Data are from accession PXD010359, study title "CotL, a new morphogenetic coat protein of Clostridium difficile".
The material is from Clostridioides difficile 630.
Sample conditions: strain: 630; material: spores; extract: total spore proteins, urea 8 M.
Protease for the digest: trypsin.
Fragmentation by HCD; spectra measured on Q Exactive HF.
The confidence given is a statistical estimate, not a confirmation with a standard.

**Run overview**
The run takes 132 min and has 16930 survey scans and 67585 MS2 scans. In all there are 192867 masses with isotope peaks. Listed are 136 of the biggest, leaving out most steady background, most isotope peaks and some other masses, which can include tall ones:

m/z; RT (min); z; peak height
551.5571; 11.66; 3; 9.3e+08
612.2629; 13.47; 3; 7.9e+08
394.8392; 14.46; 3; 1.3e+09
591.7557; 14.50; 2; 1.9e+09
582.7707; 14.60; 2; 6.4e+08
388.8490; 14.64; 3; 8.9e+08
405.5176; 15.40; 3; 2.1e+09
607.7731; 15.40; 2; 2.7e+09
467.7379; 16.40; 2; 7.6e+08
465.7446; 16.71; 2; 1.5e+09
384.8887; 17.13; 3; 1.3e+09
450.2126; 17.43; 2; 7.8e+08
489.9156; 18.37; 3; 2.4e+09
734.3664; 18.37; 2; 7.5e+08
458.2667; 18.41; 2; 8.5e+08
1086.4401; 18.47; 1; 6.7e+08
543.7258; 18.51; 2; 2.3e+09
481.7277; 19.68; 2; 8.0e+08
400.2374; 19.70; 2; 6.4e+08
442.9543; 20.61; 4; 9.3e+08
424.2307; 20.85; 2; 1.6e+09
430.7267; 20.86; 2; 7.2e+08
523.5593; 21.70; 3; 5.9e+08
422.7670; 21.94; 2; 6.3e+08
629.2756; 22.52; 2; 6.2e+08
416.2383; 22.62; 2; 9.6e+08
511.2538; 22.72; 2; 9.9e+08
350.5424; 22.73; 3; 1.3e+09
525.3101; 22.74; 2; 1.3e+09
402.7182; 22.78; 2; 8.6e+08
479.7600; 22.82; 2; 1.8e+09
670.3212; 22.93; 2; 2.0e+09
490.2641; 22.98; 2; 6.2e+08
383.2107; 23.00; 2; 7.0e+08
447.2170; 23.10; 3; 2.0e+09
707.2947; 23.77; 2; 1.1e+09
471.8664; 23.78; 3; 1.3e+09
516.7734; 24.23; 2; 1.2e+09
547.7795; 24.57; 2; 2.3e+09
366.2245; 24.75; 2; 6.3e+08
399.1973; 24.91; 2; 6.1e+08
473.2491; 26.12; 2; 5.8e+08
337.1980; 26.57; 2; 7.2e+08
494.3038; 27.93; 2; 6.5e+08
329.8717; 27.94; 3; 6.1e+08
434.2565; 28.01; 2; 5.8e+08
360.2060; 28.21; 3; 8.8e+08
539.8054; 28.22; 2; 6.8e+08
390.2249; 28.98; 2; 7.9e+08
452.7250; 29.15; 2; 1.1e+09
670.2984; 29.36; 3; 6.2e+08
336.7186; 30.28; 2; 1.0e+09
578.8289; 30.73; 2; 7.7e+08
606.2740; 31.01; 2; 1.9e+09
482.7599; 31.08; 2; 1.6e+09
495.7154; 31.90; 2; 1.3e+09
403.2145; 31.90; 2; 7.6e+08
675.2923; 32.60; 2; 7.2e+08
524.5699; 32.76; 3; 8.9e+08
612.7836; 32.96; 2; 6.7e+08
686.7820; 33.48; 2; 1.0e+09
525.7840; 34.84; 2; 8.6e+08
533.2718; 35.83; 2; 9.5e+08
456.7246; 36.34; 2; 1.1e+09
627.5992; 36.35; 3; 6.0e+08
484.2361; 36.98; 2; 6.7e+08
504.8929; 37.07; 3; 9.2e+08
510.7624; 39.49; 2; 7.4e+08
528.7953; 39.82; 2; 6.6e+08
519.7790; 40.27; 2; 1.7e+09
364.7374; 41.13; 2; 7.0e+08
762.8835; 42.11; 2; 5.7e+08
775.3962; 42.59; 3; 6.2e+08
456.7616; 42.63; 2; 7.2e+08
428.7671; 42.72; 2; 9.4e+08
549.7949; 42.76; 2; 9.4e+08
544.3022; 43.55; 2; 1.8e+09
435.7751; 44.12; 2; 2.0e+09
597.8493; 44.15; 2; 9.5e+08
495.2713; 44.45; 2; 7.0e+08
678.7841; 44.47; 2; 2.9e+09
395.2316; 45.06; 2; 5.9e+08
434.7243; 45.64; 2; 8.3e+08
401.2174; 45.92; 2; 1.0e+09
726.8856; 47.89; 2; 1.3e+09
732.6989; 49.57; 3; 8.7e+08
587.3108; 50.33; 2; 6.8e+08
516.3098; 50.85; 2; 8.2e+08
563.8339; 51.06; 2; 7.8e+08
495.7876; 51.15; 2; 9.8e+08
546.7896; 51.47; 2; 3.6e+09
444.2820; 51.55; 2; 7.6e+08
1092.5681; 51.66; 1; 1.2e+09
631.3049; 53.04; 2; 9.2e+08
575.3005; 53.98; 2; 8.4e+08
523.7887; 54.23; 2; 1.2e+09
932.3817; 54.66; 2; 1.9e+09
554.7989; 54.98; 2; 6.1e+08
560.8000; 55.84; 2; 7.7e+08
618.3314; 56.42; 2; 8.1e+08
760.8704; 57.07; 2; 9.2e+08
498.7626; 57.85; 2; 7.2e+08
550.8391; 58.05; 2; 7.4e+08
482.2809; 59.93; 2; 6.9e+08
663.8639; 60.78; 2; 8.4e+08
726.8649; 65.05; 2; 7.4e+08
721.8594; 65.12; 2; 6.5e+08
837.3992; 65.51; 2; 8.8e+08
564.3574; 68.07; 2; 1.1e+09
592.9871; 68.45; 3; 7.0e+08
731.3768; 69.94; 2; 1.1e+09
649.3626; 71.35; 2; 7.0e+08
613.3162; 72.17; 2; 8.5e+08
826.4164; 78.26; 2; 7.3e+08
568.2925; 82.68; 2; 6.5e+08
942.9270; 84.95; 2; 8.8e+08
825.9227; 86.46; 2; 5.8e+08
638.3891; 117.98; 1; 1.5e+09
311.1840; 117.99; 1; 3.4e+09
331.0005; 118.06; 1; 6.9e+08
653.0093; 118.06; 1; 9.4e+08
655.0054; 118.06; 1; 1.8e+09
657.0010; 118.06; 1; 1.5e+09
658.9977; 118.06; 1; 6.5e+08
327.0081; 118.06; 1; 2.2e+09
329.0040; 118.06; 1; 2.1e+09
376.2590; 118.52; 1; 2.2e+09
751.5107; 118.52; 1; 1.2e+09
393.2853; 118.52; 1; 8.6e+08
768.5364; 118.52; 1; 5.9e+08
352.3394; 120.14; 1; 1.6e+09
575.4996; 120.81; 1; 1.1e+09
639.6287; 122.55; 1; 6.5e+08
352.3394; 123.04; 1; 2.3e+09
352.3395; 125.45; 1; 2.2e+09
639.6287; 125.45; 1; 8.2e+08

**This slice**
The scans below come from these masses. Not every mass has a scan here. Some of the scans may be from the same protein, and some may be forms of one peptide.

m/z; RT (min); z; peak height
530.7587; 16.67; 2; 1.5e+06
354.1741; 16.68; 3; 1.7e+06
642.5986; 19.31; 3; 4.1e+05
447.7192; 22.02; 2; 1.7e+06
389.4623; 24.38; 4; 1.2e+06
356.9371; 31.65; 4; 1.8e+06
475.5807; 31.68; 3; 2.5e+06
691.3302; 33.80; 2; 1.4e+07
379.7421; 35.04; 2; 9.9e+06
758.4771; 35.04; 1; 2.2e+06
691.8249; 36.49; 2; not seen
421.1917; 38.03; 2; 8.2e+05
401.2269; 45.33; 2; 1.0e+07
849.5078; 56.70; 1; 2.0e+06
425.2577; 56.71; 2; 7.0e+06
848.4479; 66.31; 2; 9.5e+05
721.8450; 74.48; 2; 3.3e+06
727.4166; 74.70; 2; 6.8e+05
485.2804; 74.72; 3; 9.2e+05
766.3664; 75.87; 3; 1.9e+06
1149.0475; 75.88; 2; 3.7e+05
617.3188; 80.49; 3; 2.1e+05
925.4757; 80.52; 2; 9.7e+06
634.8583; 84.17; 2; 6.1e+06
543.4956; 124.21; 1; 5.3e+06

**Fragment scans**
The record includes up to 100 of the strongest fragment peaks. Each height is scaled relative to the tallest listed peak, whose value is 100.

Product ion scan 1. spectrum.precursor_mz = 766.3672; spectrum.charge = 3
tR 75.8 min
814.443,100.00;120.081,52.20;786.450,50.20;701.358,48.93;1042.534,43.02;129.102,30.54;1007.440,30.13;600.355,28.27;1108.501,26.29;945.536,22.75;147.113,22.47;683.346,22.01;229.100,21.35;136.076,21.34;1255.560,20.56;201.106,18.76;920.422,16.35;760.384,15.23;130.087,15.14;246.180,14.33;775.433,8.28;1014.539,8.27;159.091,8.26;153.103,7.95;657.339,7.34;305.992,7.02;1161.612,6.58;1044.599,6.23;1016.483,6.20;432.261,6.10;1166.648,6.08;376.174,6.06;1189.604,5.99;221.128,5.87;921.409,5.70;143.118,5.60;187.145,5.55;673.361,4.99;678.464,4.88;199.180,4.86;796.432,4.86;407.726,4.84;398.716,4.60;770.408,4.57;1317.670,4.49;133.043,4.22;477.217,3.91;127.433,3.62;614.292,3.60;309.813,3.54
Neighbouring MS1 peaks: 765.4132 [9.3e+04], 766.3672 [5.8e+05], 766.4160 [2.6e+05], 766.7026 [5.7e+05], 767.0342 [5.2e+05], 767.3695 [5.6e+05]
Best hit: RVTEGGTLPMFTSC[+57.0215]C[+57.0215]PAWVK [firm]
Protein: Iron hydrogenase (hydA, Q180F8)
Annotation:
m/z 120.081: imm(F)
m/z 129.102: y1-H2O
m/z 130.087: y1-NH3
m/z 133.043: imm(C(cam))
m/z 147.113: y1
m/z 159.091: imm(W)
m/z 201.106: internal PM-CO
m/z 229.100: internal PM
m/z 246.180: y2
m/z 398.716: b8-H2O(2+)
m/z 407.726: b8(2+)
m/z 432.261: y3
m/z 477.217: internal PMFT
m/z 600.355: y5
m/z 673.361: a7
m/z 683.346: b7-H2O
m/z 701.358: b7
m/z 760.384: y6
m/z 786.450: a8
m/z 796.432: b8-H2O
m/z 814.443: b8
m/z 920.422: y7
m/z 1007.440: y8
m/z 1014.539: a10
m/z 1042.534: b10
m/z 1108.501: y9
m/z 1161.612: a11
m/z 1189.604: b11
m/z 1255.560: y10

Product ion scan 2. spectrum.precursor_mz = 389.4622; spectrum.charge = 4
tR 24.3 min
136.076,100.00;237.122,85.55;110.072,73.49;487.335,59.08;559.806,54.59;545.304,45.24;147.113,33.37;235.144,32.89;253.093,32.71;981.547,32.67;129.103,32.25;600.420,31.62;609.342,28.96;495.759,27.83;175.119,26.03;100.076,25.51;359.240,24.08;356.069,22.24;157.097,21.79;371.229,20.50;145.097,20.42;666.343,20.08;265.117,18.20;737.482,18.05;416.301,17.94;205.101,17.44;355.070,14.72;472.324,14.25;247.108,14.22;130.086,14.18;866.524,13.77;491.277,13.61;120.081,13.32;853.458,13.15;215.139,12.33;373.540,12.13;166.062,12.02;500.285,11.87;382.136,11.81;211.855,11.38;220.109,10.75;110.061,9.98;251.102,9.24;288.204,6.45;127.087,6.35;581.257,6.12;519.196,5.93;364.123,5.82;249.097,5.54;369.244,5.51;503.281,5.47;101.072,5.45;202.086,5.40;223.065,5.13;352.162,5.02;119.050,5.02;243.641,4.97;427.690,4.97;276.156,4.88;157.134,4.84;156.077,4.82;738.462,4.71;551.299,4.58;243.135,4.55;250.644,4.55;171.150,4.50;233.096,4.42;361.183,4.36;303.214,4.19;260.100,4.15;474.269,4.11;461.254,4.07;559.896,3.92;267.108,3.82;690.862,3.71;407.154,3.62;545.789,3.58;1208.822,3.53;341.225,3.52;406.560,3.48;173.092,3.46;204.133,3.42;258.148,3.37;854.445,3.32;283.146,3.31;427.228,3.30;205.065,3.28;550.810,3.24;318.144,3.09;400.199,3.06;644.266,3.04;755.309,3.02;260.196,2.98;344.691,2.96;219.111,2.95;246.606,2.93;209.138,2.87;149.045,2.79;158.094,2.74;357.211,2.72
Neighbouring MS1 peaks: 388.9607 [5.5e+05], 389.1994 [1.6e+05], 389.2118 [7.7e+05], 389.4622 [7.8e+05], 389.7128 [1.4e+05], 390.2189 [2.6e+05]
Best hit: ATYVHDEHLAIRK via the M+2 peak [firm]
Protein: Iron hydrogenase (hydA, Q180F8)
Annotation:
m/z 110.072: imm(H)
m/z 129.103: y1-H2O
m/z 130.086: y1-NH3
m/z 136.076: imm(Y)
m/z 145.097: a2
m/z 147.113: y1
m/z 173.092: b2
m/z 237.122: internal TY-CO
m/z 247.108: internal TY-H2O
m/z 249.097: internal EH-H2O
m/z 253.093: internal HD
m/z 265.117: internal TY
m/z 267.108: internal EH
m/z 303.214: y2
m/z 318.144: b3-H2O
m/z 352.162: internal VHD
m/z 364.123: internal HDE-H2O
m/z 369.244: y6(2+)
m/z 373.540: y9(3+)
m/z 382.136: internal HDE
m/z 400.199: internal YVH
m/z 406.560: y10(3+)
m/z 416.301: y3
m/z 487.335: y4
m/z 491.277: y8(2+)
m/z 519.196: internal HDEH
m/z 551.299: y9-NH3(2+)
m/z 559.806: y9(2+)
m/z 600.420: y5
m/z 609.342: y10(2+)
m/z 737.482: y6
m/z 866.524: y7
m/z 981.547: y8

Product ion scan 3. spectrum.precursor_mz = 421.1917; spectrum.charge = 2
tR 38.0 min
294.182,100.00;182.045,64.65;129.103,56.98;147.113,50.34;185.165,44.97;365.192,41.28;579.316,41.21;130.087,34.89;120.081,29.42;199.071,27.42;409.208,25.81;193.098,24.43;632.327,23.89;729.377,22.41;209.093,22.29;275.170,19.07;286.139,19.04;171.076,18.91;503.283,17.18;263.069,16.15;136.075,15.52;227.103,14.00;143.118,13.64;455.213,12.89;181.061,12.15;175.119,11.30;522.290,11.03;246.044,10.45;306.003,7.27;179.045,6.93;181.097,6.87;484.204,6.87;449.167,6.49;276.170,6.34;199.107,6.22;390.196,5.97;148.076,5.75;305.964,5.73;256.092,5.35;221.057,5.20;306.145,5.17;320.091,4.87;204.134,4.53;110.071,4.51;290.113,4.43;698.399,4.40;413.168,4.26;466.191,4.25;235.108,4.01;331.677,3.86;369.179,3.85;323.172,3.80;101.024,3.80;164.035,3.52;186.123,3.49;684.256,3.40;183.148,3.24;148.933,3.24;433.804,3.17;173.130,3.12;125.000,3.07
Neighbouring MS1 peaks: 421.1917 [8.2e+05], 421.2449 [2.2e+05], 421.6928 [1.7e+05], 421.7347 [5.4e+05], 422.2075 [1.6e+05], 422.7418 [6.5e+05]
Best hit: DM[+15.9949]GIDFK [firm]
Protein: Iron hydrogenase (hydA, Q180F8)
Annotation:
m/z 120.081: imm(F)
m/z 129.103: y1-H2O
m/z 130.087: y1-NH3
m/z 147.113: y1
m/z 199.071: b2-CH4SO
m/z 256.092: b3-CH4SO
m/z 263.069: b2
m/z 276.170: y2-H2O
m/z 286.139: internal GID
m/z 294.182: y2
m/z 320.091: b3
m/z 369.179: b4-CH4SO
m/z 409.208: y3
m/z 484.204: b5-CH4SO
m/z 522.290: y4
m/z 579.316: y5

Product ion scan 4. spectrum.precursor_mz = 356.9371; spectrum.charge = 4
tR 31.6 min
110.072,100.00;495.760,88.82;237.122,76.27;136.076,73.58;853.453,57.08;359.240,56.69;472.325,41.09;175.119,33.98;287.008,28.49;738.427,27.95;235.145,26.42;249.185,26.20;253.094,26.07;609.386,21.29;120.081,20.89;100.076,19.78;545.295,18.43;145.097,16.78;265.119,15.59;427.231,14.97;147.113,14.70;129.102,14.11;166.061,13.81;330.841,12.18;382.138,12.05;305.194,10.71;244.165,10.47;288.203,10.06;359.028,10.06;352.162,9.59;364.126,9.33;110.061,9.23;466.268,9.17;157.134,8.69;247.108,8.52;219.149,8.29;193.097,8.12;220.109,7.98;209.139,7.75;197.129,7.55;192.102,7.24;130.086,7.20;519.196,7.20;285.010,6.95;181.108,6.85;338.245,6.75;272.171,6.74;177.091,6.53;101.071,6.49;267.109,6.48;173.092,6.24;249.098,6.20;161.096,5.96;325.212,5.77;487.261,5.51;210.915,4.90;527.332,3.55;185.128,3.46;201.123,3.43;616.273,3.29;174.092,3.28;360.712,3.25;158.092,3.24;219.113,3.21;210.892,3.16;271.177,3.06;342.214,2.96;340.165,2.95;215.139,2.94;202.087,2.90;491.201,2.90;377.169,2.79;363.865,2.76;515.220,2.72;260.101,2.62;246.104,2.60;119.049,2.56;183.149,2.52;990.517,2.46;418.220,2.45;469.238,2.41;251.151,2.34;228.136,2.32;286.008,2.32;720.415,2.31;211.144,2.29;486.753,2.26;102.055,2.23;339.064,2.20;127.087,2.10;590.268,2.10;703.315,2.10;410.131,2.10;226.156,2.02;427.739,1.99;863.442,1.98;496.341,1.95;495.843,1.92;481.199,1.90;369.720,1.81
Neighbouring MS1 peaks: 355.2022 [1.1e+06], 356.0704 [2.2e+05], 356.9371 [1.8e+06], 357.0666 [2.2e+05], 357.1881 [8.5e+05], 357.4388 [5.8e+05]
Best hit: ATYVHDEHLAIR [firm]
Protein: Iron hydrogenase (hydA, Q180F8)
Annotation:
m/z 102.055: imm(E)
m/z 110.072: imm(H)
m/z 136.076: imm(Y)
m/z 145.097: a2
m/z 157.134: internal LA-CO
m/z 158.092: y1-NH3
m/z 173.092: b2
m/z 175.119: y1
m/z 185.128: internal LA
m/z 237.122: internal TY-CO
m/z 247.108: internal TY-H2O
m/z 249.098: internal EH-H2O
m/z 251.151: internal HL
m/z 253.094: internal HD
m/z 265.119: internal TY
m/z 267.109: internal EH
m/z 271.177: y2-NH3
m/z 288.203: y2
m/z 305.194: y5(2+)
m/z 330.841: y8(3+)
m/z 342.214: y3-NH3
m/z 352.162: internal VHD
m/z 359.240: y3
m/z 360.712: y6-H2O(2+)
m/z 363.865: y9(3+)
m/z 364.126: internal HDE-H2O
m/z 369.720: y6(2+)
m/z 382.138: internal HDE
m/z 418.220: y10(3+)
m/z 427.231: y7(2+)
m/z 472.325: y4
m/z 486.753: y8-H2O(2+)
m/z 495.760: y8(2+)
m/z 519.196: internal HDEH
m/z 545.295: y9(2+)
m/z 609.386: y5
m/z 720.415: y6-H2O
m/z 738.427: y6
m/z 853.453: y7
m/z 990.517: y8

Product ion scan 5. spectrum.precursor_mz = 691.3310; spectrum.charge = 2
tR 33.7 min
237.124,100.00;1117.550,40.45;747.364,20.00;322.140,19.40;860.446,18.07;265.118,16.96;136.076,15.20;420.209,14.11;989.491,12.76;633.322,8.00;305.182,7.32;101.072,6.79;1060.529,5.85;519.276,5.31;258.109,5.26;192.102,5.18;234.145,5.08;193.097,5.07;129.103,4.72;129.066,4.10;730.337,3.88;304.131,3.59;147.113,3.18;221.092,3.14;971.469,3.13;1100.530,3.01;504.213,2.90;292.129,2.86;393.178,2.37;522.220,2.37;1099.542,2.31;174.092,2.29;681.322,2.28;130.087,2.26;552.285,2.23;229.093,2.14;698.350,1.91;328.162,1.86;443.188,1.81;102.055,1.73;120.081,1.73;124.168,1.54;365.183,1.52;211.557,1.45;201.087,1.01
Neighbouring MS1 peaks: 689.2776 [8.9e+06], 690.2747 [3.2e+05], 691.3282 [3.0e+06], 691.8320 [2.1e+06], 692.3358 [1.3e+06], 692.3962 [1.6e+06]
Best hit: TYGAEINNVDASK [firm]
Protein: Iron hydrogenase (hydA, Q180F8)
Annotation:
m/z 101.072: internal GA-CO
m/z 102.055: imm(E)
m/z 129.066: internal GA
m/z 129.103: y1-H2O
m/z 130.087: y1-NH3
m/z 136.076: imm(Y)
m/z 147.113: y1
m/z 193.097: internal YG-CO
m/z 201.087: internal AE
m/z 221.092: internal YG
m/z 229.093: internal NN
m/z 234.145: y2
m/z 237.124: a2
m/z 258.109: internal GAE
m/z 265.118: b2
m/z 292.129: internal YGA
m/z 304.131: b3-H2O
m/z 305.182: y3
m/z 322.140: b3
m/z 328.162: internal NNV
m/z 365.183: y7-H2O(2+)
m/z 393.178: b4
m/z 420.209: y4
m/z 443.188: internal NNVD
m/z 504.213: b5-H2O
m/z 519.276: y5
m/z 522.220: b5
m/z 633.322: y6
m/z 730.337: y7-NH3
m/z 747.364: y7
m/z 860.446: y8
m/z 989.491: y9
m/z 1060.529: y10
m/z 1099.542: y11-H2O
m/z 1100.530: y11-NH3
m/z 1117.550: y11

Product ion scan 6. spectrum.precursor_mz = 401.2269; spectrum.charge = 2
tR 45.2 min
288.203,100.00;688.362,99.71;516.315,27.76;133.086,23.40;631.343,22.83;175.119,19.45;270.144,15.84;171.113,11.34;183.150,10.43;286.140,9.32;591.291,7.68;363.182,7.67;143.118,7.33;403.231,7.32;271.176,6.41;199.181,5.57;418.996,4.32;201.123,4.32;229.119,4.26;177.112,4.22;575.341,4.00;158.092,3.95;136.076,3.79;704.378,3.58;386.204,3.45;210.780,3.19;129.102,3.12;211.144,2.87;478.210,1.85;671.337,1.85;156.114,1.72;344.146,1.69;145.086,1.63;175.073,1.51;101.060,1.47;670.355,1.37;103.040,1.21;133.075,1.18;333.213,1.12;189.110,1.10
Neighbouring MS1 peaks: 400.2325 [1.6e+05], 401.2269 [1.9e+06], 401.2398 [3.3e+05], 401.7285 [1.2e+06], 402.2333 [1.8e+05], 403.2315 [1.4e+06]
Best hit: IGDLDLR [firm]
Protein: Iron hydrogenase (hydA, Q180F8)
Annotation:
m/z 143.118: a2
m/z 158.092: y1-NH3
m/z 171.113: b2
m/z 175.119: y1
m/z 201.123: internal DL-CO
m/z 229.119: internal DL
m/z 271.176: y2-NH3
m/z 286.140: b3
m/z 288.203: y2
m/z 344.146: internal DLD
m/z 386.204: y3-NH3
m/z 403.231: y3
m/z 516.315: y4
m/z 631.343: y5
m/z 670.355: y6-H2O
m/z 671.337: y6-NH3
m/z 688.362: y6

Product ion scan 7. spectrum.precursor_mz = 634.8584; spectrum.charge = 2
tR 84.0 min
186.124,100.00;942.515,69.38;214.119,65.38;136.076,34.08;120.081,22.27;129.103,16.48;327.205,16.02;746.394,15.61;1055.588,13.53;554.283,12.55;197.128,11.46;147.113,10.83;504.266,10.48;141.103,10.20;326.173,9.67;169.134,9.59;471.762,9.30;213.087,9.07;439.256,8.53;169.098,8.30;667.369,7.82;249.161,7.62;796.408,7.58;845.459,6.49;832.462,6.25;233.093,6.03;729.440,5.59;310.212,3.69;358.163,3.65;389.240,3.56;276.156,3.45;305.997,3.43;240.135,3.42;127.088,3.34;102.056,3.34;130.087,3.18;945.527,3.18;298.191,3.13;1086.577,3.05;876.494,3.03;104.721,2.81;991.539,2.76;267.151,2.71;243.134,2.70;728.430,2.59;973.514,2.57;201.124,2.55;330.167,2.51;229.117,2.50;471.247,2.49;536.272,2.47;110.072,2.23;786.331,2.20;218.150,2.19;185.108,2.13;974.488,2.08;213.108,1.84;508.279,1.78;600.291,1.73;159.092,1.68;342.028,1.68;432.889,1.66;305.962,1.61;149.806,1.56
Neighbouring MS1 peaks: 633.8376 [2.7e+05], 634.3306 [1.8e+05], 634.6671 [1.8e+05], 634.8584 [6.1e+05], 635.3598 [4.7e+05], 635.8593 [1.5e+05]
Best hit: NVIPVLEDLEK [firm]
Protein: Iron hydrogenase (hydA, Q180F8)
Annotation:
m/z 102.056: imm(E)
m/z 129.103: y1-H2O
m/z 130.087: y1-NH3
m/z 147.113: y1
m/z 169.134: internal PV-CO
m/z 186.124: a2
m/z 197.128: internal PV
m/z 201.124: internal DL-CO
m/z 214.119: b2
m/z 229.117: internal DL
m/z 243.134: internal LE
m/z 276.156: y2
m/z 310.212: internal VIP
m/z 327.205: b3
m/z 358.163: internal LED
m/z 389.240: y3
m/z 439.256: internal PVLE
m/z 471.247: internal LEDL
m/z 471.762: y8(2+)
m/z 504.266: y4
m/z 554.283: internal PVLED
m/z 667.369: internal PVLEDL
m/z 746.394: y6
m/z 845.459: y7
m/z 942.515: y8

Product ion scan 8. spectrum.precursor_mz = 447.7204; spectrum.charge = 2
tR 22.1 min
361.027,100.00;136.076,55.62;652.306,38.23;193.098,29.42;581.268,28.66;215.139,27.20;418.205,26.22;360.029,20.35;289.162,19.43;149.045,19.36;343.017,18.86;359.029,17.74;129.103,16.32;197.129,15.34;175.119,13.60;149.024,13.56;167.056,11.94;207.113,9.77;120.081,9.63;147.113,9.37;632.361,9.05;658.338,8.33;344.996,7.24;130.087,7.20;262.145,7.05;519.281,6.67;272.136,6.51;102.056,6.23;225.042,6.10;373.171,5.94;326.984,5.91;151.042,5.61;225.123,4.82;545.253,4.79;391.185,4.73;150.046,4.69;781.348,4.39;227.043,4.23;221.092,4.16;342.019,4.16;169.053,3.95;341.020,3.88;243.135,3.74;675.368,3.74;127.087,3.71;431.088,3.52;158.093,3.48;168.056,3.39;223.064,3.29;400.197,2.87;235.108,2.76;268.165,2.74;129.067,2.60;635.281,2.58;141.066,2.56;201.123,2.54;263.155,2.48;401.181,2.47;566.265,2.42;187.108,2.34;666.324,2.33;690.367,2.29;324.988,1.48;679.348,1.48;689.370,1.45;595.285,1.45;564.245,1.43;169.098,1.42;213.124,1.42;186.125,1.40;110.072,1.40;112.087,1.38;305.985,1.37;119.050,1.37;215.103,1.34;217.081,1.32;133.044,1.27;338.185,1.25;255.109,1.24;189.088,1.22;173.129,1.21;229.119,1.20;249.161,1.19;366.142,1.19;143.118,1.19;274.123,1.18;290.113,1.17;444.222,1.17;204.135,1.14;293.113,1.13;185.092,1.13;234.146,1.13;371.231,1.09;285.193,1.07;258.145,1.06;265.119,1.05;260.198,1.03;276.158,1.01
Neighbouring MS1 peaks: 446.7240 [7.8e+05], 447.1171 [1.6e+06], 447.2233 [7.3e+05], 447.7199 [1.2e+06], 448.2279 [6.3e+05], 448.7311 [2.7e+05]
Best hit: ELAYENR [good]
Protein: Iron hydrogenase (hydA, Q180F8)
Annotation:
m/z 102.056: a1
m/z 112.087: imm(R-NH3)
m/z 136.076: imm(Y)
m/z 158.093: y1-NH3
m/z 175.119: y1
m/z 215.139: a2
m/z 225.123: b2-H2O
m/z 243.135: b2
m/z 272.136: y2-NH3
m/z 289.162: y2
m/z 400.197: y3-H2O
m/z 401.181: y3-NH3
m/z 418.205: y3
m/z 564.245: y4-NH3
m/z 581.268: y4
m/z 635.281: y5-NH3
m/z 652.306: y5

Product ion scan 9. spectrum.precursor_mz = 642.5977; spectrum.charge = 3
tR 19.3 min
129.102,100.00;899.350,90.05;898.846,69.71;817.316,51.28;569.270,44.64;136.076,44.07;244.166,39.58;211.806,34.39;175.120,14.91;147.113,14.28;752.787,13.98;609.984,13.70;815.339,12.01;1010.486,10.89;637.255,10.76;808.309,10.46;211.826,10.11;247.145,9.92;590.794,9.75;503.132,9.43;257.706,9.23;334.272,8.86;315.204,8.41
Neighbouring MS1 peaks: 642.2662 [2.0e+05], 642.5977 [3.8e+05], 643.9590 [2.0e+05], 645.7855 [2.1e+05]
Best hit: KYEC[+57.0215]DREEMDSSGYR via the M+1 peak [good]
Protein: Iron hydrogenase (hydA, Q180F8)
Annotation:
m/z 136.076: imm(Y)
m/z 175.120: y1
m/z 569.270: y5
m/z 752.787: y12(2+)
m/z 808.309: y13-H2O(2+)
m/z 815.339: y7
m/z 817.316: y13(2+)
m/z 898.846: y14(2+)
m/z 899.350: y14(2+) M+1

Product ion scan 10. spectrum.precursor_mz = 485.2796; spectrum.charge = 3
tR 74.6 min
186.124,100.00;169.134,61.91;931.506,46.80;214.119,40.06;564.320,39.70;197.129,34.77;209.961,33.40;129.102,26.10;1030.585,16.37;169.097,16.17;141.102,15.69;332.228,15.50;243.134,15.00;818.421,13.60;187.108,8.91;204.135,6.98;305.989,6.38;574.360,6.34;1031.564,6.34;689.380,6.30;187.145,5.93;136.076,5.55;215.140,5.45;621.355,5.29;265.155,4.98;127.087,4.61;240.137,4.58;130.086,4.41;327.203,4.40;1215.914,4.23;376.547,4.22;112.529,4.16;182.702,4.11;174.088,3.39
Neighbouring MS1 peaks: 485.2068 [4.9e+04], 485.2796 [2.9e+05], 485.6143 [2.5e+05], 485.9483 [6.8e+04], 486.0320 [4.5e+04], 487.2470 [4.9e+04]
Relative to scan 7, the neutral mass is about 185.11 Da heavier. Recurring here: scan 7's b2 and b3. Shifted by that mass: scan 7's y1 to 332.228 (y3 here), y3 to 574.360 (y5 here), y4 to 689.380 (y6 here), y6 to 931.506 (y8 here), y7 to 1030.585 (y9 here).
Best hit: NVIPVLEDLEKGK [firm]
Protein: Iron hydrogenase (hydA, Q180F8)
Annotation:
m/z 129.102: y1-H2O
m/z 130.086: y1-NH3
m/z 169.134: internal PV-CO
m/z 186.124: a2
m/z 187.108: y2-NH3
m/z 197.129: internal PV
m/z 204.135: y2
m/z 214.119: b2
m/z 215.140: internal LE-CO
m/z 243.134: internal LE
m/z 327.203: b3
m/z 332.228: y3
m/z 376.547: y10(3+)
m/z 564.320: y10(2+)
m/z 574.360: y5
m/z 689.380: y6
m/z 818.421: y7
m/z 931.506: y8
m/z 1030.585: y9

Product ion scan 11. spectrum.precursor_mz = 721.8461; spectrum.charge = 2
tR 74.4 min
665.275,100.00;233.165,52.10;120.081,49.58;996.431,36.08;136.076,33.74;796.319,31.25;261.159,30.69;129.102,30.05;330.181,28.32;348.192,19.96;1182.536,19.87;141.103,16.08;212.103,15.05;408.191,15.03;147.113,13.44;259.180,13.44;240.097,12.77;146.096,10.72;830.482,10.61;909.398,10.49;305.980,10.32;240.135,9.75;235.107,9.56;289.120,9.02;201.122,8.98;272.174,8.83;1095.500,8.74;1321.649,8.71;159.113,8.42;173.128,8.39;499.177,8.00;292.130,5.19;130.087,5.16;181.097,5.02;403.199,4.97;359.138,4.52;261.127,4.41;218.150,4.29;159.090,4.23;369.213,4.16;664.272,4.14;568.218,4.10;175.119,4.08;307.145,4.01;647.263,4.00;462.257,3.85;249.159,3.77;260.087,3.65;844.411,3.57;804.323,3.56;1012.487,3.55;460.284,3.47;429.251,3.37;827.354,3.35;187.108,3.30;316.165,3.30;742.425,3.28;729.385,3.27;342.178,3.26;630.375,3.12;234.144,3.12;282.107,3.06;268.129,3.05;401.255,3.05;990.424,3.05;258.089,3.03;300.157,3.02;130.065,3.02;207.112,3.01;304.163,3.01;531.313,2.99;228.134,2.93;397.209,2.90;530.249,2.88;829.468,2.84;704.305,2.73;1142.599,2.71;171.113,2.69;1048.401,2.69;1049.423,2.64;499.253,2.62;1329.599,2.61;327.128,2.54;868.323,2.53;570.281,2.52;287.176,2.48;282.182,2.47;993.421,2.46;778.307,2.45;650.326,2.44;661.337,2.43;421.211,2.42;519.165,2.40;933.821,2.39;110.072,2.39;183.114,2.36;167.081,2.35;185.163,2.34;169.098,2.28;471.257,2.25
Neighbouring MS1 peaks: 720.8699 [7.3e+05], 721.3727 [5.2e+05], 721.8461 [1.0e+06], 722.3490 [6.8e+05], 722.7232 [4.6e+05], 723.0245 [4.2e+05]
Best hit: IFSVSIMPC[+57.0215]TC[+57.0215]K [firm]
Protein: Iron hydrogenase (hydA, Q180F8)
Annotation:
m/z 120.081: imm(F)
m/z 129.102: y1-H2O
m/z 130.087: y1-NH3
m/z 147.113: y1
m/z 159.113: internal SV-CO
m/z 169.098: internal SV-H2O
m/z 173.128: internal SI-CO
m/z 183.114: internal SI-H2O
m/z 187.108: internal SV
m/z 201.122: internal SI
m/z 207.112: internal FS-CO
m/z 233.165: a2
m/z 235.107: internal FS
m/z 258.089: internal PC[+57.0215]
m/z 261.159: b2
m/z 307.145: y2
m/z 330.181: b3-H2O
m/z 348.192: b3
m/z 359.138: internal PC[+57.0215]T
m/z 408.191: y3
m/z 421.211: internal FSVS
m/z 429.251: b4-H2O
m/z 519.165: internal PC[+57.0215]TC[+57.0215]
m/z 568.218: y4
m/z 647.263: y5-H2O
m/z 665.275: y5
m/z 778.307: y6-H2O
m/z 796.319: y6
m/z 909.398: y7
m/z 996.431: y8
m/z 1095.500: y9
m/z 1182.536: y10
m/z 1329.599: y11

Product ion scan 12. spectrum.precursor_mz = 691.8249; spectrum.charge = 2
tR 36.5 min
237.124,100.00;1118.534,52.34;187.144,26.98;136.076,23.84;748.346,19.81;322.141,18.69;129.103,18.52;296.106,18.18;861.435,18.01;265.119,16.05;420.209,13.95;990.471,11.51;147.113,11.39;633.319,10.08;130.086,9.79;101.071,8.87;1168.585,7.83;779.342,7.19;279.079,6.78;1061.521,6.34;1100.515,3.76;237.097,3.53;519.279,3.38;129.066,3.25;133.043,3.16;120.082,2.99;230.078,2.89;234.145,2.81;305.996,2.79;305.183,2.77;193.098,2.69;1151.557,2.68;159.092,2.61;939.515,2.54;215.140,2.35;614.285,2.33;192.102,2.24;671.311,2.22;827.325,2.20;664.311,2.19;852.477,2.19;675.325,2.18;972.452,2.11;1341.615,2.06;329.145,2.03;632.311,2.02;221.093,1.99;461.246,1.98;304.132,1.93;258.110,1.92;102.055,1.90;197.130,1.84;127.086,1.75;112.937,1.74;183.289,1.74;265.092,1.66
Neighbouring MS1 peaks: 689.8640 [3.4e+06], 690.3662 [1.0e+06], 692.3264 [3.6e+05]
Compared with scan 5, this peptide measures about 0.99 Da heavier. The peaks in common include that scan's b2, b3, y1, y2, y3, y4, y5 and y6. Moved by the same mass: that scan's y7 to 748.346, y8 to 861.435, y9 to 990.471, y10 to 1061.521, y11 to 1118.534.
Best hit: TYGAEIN[+0.9840]NVDASK [firm]
Protein: Iron hydrogenase (hydA, Q180F8)
Annotation:
m/z 101.071: internal GA-CO
m/z 102.055: imm(E)
m/z 129.066: internal GA
m/z 129.103: y1-H2O
m/z 130.086: y1-NH3
m/z 136.076: imm(Y)
m/z 147.113: y1
m/z 193.098: internal YG-CO
m/z 221.093: internal YG
m/z 230.078: internal N[+0.9840]N
m/z 234.145: y2
m/z 237.124: a2
m/z 258.110: internal GAE
m/z 265.119: b2
m/z 304.132: b3-H2O
m/z 305.183: y3
m/z 322.141: b3
m/z 329.145: internal N[+0.9840]NV
m/z 420.209: y4
m/z 519.279: y5
m/z 633.319: y6
m/z 748.346: y7
m/z 861.435: y8
m/z 972.452: y9-H2O
m/z 990.471: y9
m/z 1061.521: y10
m/z 1100.515: y11-H2O
m/z 1118.534: y11

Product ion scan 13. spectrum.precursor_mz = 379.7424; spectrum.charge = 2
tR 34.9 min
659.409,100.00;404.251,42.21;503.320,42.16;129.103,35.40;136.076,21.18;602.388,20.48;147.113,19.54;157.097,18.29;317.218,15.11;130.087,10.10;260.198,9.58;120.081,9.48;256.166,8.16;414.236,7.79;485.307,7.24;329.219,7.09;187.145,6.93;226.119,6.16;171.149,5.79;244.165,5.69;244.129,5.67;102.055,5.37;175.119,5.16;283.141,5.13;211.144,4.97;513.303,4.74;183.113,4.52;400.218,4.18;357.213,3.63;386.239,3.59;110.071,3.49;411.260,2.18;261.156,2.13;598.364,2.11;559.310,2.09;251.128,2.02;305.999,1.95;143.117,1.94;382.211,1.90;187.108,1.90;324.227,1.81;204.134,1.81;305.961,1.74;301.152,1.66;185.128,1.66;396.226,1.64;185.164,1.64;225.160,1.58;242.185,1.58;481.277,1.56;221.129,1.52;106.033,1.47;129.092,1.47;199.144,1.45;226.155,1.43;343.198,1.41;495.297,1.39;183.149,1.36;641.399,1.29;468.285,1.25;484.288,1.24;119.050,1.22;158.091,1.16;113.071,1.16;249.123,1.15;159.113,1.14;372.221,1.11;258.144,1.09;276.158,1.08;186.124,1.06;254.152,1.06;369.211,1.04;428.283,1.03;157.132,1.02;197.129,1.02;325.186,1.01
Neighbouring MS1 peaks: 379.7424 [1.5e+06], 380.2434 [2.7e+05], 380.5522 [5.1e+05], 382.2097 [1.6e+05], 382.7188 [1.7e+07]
Best hit: VGVVSGLK [firm]
Protein: Iron hydrogenase (hydA, Q180F8)
Annotation:
m/z 129.103: a2
m/z 130.087: y1-NH3
m/z 147.113: y1
m/z 157.097: b2
m/z 159.113: internal VS-CO
m/z 171.149: internal VV-CO
m/z 187.108: internal VS
m/z 199.144: internal VV
m/z 226.119: internal VSG-H2O
m/z 242.185: y2-H2O
m/z 244.129: internal VSG
m/z 256.166: b3
m/z 258.144: internal SGL
m/z 260.198: y2
m/z 317.218: y3
m/z 343.198: internal GVVS
m/z 357.213: internal VSGL
m/z 386.239: y4-H2O
m/z 404.251: y4
m/z 481.277: b6-H2O
m/z 485.307: y5-H2O
m/z 503.320: y5
m/z 602.388: y6
m/z 641.399: y7-H2O
m/z 659.409: y7

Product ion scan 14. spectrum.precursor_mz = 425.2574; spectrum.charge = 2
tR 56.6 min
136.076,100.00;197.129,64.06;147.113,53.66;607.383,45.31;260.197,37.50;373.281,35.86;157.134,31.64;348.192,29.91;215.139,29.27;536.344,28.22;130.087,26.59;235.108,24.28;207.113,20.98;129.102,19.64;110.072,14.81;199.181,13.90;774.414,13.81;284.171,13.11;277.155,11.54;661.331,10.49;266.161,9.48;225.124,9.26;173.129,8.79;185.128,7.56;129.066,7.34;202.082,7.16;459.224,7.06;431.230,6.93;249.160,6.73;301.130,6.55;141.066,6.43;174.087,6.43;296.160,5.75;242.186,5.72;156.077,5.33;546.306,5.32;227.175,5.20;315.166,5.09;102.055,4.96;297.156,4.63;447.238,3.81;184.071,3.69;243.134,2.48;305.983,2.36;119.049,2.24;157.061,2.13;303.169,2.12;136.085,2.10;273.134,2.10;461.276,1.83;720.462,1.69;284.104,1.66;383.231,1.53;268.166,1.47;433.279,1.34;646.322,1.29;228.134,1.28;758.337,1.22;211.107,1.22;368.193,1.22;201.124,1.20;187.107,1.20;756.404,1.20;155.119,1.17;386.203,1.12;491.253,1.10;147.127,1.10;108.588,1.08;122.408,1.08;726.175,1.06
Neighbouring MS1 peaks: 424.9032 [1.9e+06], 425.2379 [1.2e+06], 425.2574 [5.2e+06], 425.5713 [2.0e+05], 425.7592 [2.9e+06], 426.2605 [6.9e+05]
Best hit: ELAYLIK [firm]
Protein: Iron hydrogenase (hydA, Q180F8)
Annotation:
m/z 102.055: a1
m/z 129.102: y1-H2O
m/z 130.087: y1-NH3
m/z 136.076: imm(Y)
m/z 147.113: y1
m/z 157.134: internal LA-CO
m/z 185.128: internal LA
m/z 199.181: internal LI-CO
m/z 207.113: internal AY-CO
m/z 215.139: a2
m/z 225.124: b2-H2O
m/z 227.175: internal LI
m/z 235.108: internal AY
m/z 242.186: y2-H2O
m/z 243.134: b2
m/z 249.160: internal YL-CO
m/z 260.197: y2
m/z 277.155: internal YL
m/z 296.160: b3-H2O
m/z 348.192: internal LAY
m/z 373.281: y3
m/z 459.224: b4-H2O
m/z 461.276: internal LAYL
m/z 536.344: y4
m/z 607.383: y5
m/z 720.462: y6

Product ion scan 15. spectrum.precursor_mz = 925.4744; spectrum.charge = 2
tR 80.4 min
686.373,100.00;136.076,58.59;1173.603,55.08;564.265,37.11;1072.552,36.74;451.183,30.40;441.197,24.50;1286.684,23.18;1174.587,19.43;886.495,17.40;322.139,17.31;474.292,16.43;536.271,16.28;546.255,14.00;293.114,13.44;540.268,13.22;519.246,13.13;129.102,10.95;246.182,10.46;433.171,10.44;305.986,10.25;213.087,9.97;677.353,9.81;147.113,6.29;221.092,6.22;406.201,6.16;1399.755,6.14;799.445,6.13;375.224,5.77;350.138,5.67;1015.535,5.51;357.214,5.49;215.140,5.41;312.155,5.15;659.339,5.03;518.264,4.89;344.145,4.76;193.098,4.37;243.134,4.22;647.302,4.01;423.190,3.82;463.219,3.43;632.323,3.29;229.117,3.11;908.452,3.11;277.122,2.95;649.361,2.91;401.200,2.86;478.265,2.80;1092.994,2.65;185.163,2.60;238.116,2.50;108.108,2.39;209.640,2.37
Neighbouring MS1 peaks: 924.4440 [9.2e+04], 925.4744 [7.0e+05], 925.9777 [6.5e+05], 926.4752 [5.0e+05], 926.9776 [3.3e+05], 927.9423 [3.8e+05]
Best hit: TGYELITGESIPDVEVK [firm]
Protein: Iron hydrogenase (hydA, Q180F8)
Annotation:
m/z 129.102: y1-H2O
m/z 136.076: imm(Y)
m/z 147.113: y1
m/z 193.098: internal GY-CO
m/z 213.087: internal PD
m/z 215.140: internal IT
m/z 221.092: internal GY
m/z 229.117: internal VE
m/z 243.134: internal EL
m/z 246.182: y2
m/z 293.114: internal YE
m/z 312.155: internal PDV
m/z 322.139: b3
m/z 344.145: internal DVE
m/z 350.138: internal GYE
m/z 357.214: y3-H2O
m/z 375.224: y3
m/z 423.190: a4
m/z 433.171: b4-H2O
m/z 441.197: internal PDVE
m/z 451.183: b4
m/z 463.219: internal GYEL
m/z 474.292: y4
m/z 536.271: a5
m/z 540.268: internal PDVEV
m/z 546.255: b5-H2O
m/z 564.265: b5
m/z 659.339: b6-H2O
m/z 677.353: b6
m/z 686.373: y6
m/z 886.495: y8
m/z 1015.535: y9
m/z 1072.552: y10
m/z 1173.603: y11
m/z 1286.684: y12
m/z 1399.755: y13

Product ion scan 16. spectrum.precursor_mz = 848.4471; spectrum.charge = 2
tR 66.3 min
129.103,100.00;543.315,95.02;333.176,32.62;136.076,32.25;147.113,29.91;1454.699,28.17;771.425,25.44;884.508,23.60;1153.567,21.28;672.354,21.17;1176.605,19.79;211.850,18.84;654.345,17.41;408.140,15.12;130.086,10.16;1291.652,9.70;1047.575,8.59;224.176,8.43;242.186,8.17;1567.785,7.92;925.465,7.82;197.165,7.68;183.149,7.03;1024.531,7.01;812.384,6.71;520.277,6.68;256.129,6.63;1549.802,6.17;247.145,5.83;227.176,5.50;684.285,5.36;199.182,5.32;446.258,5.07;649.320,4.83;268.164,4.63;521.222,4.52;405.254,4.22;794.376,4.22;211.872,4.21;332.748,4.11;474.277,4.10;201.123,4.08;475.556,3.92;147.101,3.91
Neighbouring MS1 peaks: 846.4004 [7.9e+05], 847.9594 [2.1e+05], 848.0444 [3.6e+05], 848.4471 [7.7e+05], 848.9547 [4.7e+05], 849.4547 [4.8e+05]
Best hit: KLYDEYLVEPLGEK [firm]
Protein: Iron hydrogenase (hydA, Q180F8)
Annotation:
m/z 129.103: y1-H2O
m/z 130.086: y1-NH3
m/z 136.076: imm(Y)
m/z 147.113: y1
m/z 224.176: b2-H2O
m/z 242.186: b2
m/z 268.164: internal PLG
m/z 333.176: y3
m/z 405.254: b3
m/z 408.140: internal YDE
m/z 446.258: y4
m/z 520.277: b4
m/z 521.222: internal LYDE
m/z 543.315: y5
m/z 649.320: b5
m/z 654.345: y6-H2O
m/z 672.354: y6
m/z 771.425: y7
m/z 794.376: b6-H2O
m/z 812.384: b6
m/z 884.508: y8
m/z 925.465: b7
m/z 1024.531: b8
m/z 1047.575: y9
m/z 1153.567: b9
m/z 1176.605: y10
m/z 1291.652: y11
m/z 1454.699: y12
m/z 1549.802: b13
m/z 1567.785: y13

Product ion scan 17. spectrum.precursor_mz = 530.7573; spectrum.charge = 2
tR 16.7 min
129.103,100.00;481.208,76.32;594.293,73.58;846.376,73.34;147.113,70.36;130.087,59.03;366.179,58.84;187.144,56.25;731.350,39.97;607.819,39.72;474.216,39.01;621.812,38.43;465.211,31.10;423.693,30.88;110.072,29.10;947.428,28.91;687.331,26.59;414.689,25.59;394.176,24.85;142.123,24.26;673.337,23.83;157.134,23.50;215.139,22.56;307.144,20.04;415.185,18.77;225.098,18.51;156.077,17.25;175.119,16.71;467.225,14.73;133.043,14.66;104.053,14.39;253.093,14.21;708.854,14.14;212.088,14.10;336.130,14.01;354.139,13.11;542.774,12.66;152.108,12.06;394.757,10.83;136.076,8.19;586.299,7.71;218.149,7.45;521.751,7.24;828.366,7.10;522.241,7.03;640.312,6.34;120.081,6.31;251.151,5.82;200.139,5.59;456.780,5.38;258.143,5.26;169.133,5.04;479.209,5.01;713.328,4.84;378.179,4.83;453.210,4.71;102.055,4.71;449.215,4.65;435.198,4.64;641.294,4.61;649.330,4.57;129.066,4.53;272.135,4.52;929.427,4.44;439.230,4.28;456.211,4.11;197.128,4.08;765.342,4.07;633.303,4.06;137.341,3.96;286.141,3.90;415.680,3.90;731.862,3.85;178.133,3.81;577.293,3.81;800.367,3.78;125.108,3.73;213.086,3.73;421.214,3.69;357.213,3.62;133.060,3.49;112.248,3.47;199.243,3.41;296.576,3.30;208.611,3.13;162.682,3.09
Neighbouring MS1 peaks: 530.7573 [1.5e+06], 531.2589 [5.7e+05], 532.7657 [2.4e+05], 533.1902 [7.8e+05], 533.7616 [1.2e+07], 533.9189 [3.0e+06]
Best hit: LTN[+0.9840]HLSSC[+57.0215]K [firm]
Protein: Iron hydrogenase (hydA, Q180F8)
Annotation:
m/z 110.072: imm(H)
m/z 129.103: y1-H2O
m/z 130.087: y1-NH3
m/z 133.043: imm(C(cam))
m/z 147.113: y1
m/z 187.144: a2
m/z 197.128: b2-H2O
m/z 215.139: b2
m/z 225.098: internal N[+0.9840]H-CO
m/z 251.151: internal HL
m/z 253.093: internal N[+0.9840]H
m/z 307.144: y2
m/z 336.130: internal TN[+0.9840]H-H2O
m/z 354.139: internal TN[+0.9840]H
m/z 366.179: y6(2+)
m/z 394.176: y3
m/z 414.689: y7-H2O(2+)
m/z 423.693: y7(2+)
m/z 439.230: a4
m/z 449.215: b4-H2O
m/z 453.210: internal N[+0.9840]HLS
m/z 465.211: y8-H2O(2+)
m/z 467.225: b4
m/z 474.216: y8(2+)
m/z 481.208: y4
m/z 521.751: parent-H2O(2+)
m/z 522.241: parent-NH3(2+)
m/z 594.293: y5
m/z 649.330: b6-H2O
m/z 731.350: y6
m/z 828.366: y7-H2O
m/z 846.376: y7
m/z 947.428: y8

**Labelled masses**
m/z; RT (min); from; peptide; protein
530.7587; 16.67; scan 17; LTN[+0.9840]HLSSC[+57.0215]K; hydA
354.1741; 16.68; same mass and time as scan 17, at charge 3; LTN[+0.9840]HLSSC[+57.0215]K; hydA
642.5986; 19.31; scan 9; KYEC[+57.0215]DREEMDSSGYR via the M+1 peak; hydA
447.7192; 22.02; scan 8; ELAYENR; hydA
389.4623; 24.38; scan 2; ATYVHDEHLAIRK via the M+2 peak; hydA
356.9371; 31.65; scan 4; ATYVHDEHLAIR; hydA
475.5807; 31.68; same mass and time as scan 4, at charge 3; ATYVHDEHLAIR; hydA
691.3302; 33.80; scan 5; TYGAEINNVDASK; hydA
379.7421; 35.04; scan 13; VGVVSGLK; hydA
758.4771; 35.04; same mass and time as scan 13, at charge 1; VGVVSGLK; hydA
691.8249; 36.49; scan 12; TYGAEIN[+0.9840]NVDASK; hydA
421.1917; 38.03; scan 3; DM[+15.9949]GIDFK; hydA
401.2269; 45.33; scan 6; IGDLDLR; hydA
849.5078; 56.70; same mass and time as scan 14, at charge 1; ELAYLIK; hydA
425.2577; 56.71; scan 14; ELAYLIK; hydA
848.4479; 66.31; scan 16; KLYDEYLVEPLGEK; hydA
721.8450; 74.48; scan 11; IFSVSIMPC[+57.0215]TC[+57.0215]K; hydA
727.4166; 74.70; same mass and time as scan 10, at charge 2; NVIPVLEDLEKGK; hydA
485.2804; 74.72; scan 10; NVIPVLEDLEKGK; hydA
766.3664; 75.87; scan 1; RVTEGGTLPMFTSC[+57.0215]C[+57.0215]PAWVK; hydA
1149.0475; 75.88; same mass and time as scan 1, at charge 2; RVTEGGTLPMFTSC[+57.0215]C[+57.0215]PAWVK; hydA
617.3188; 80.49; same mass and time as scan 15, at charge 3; TGYELITGESIPDVEVK; hydA
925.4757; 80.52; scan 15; TGYELITGESIPDVEVK; hydA
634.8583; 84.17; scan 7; NVIPVLEDLEK; hydA
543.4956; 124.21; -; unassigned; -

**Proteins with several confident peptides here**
- Scans 1, 2, 3, 4, 5, 6, 7, 8, 9, 10, 11, 12, 13, 14, 15, 16 and 17: 16 peptides of Iron hydrogenase (hydA, Q180F8). These scans cover residues 168-187, 196-204, 216-255, 265-278, 312-328, 343-370, 401-407, 410-422 and 431-444 of its 461 residues.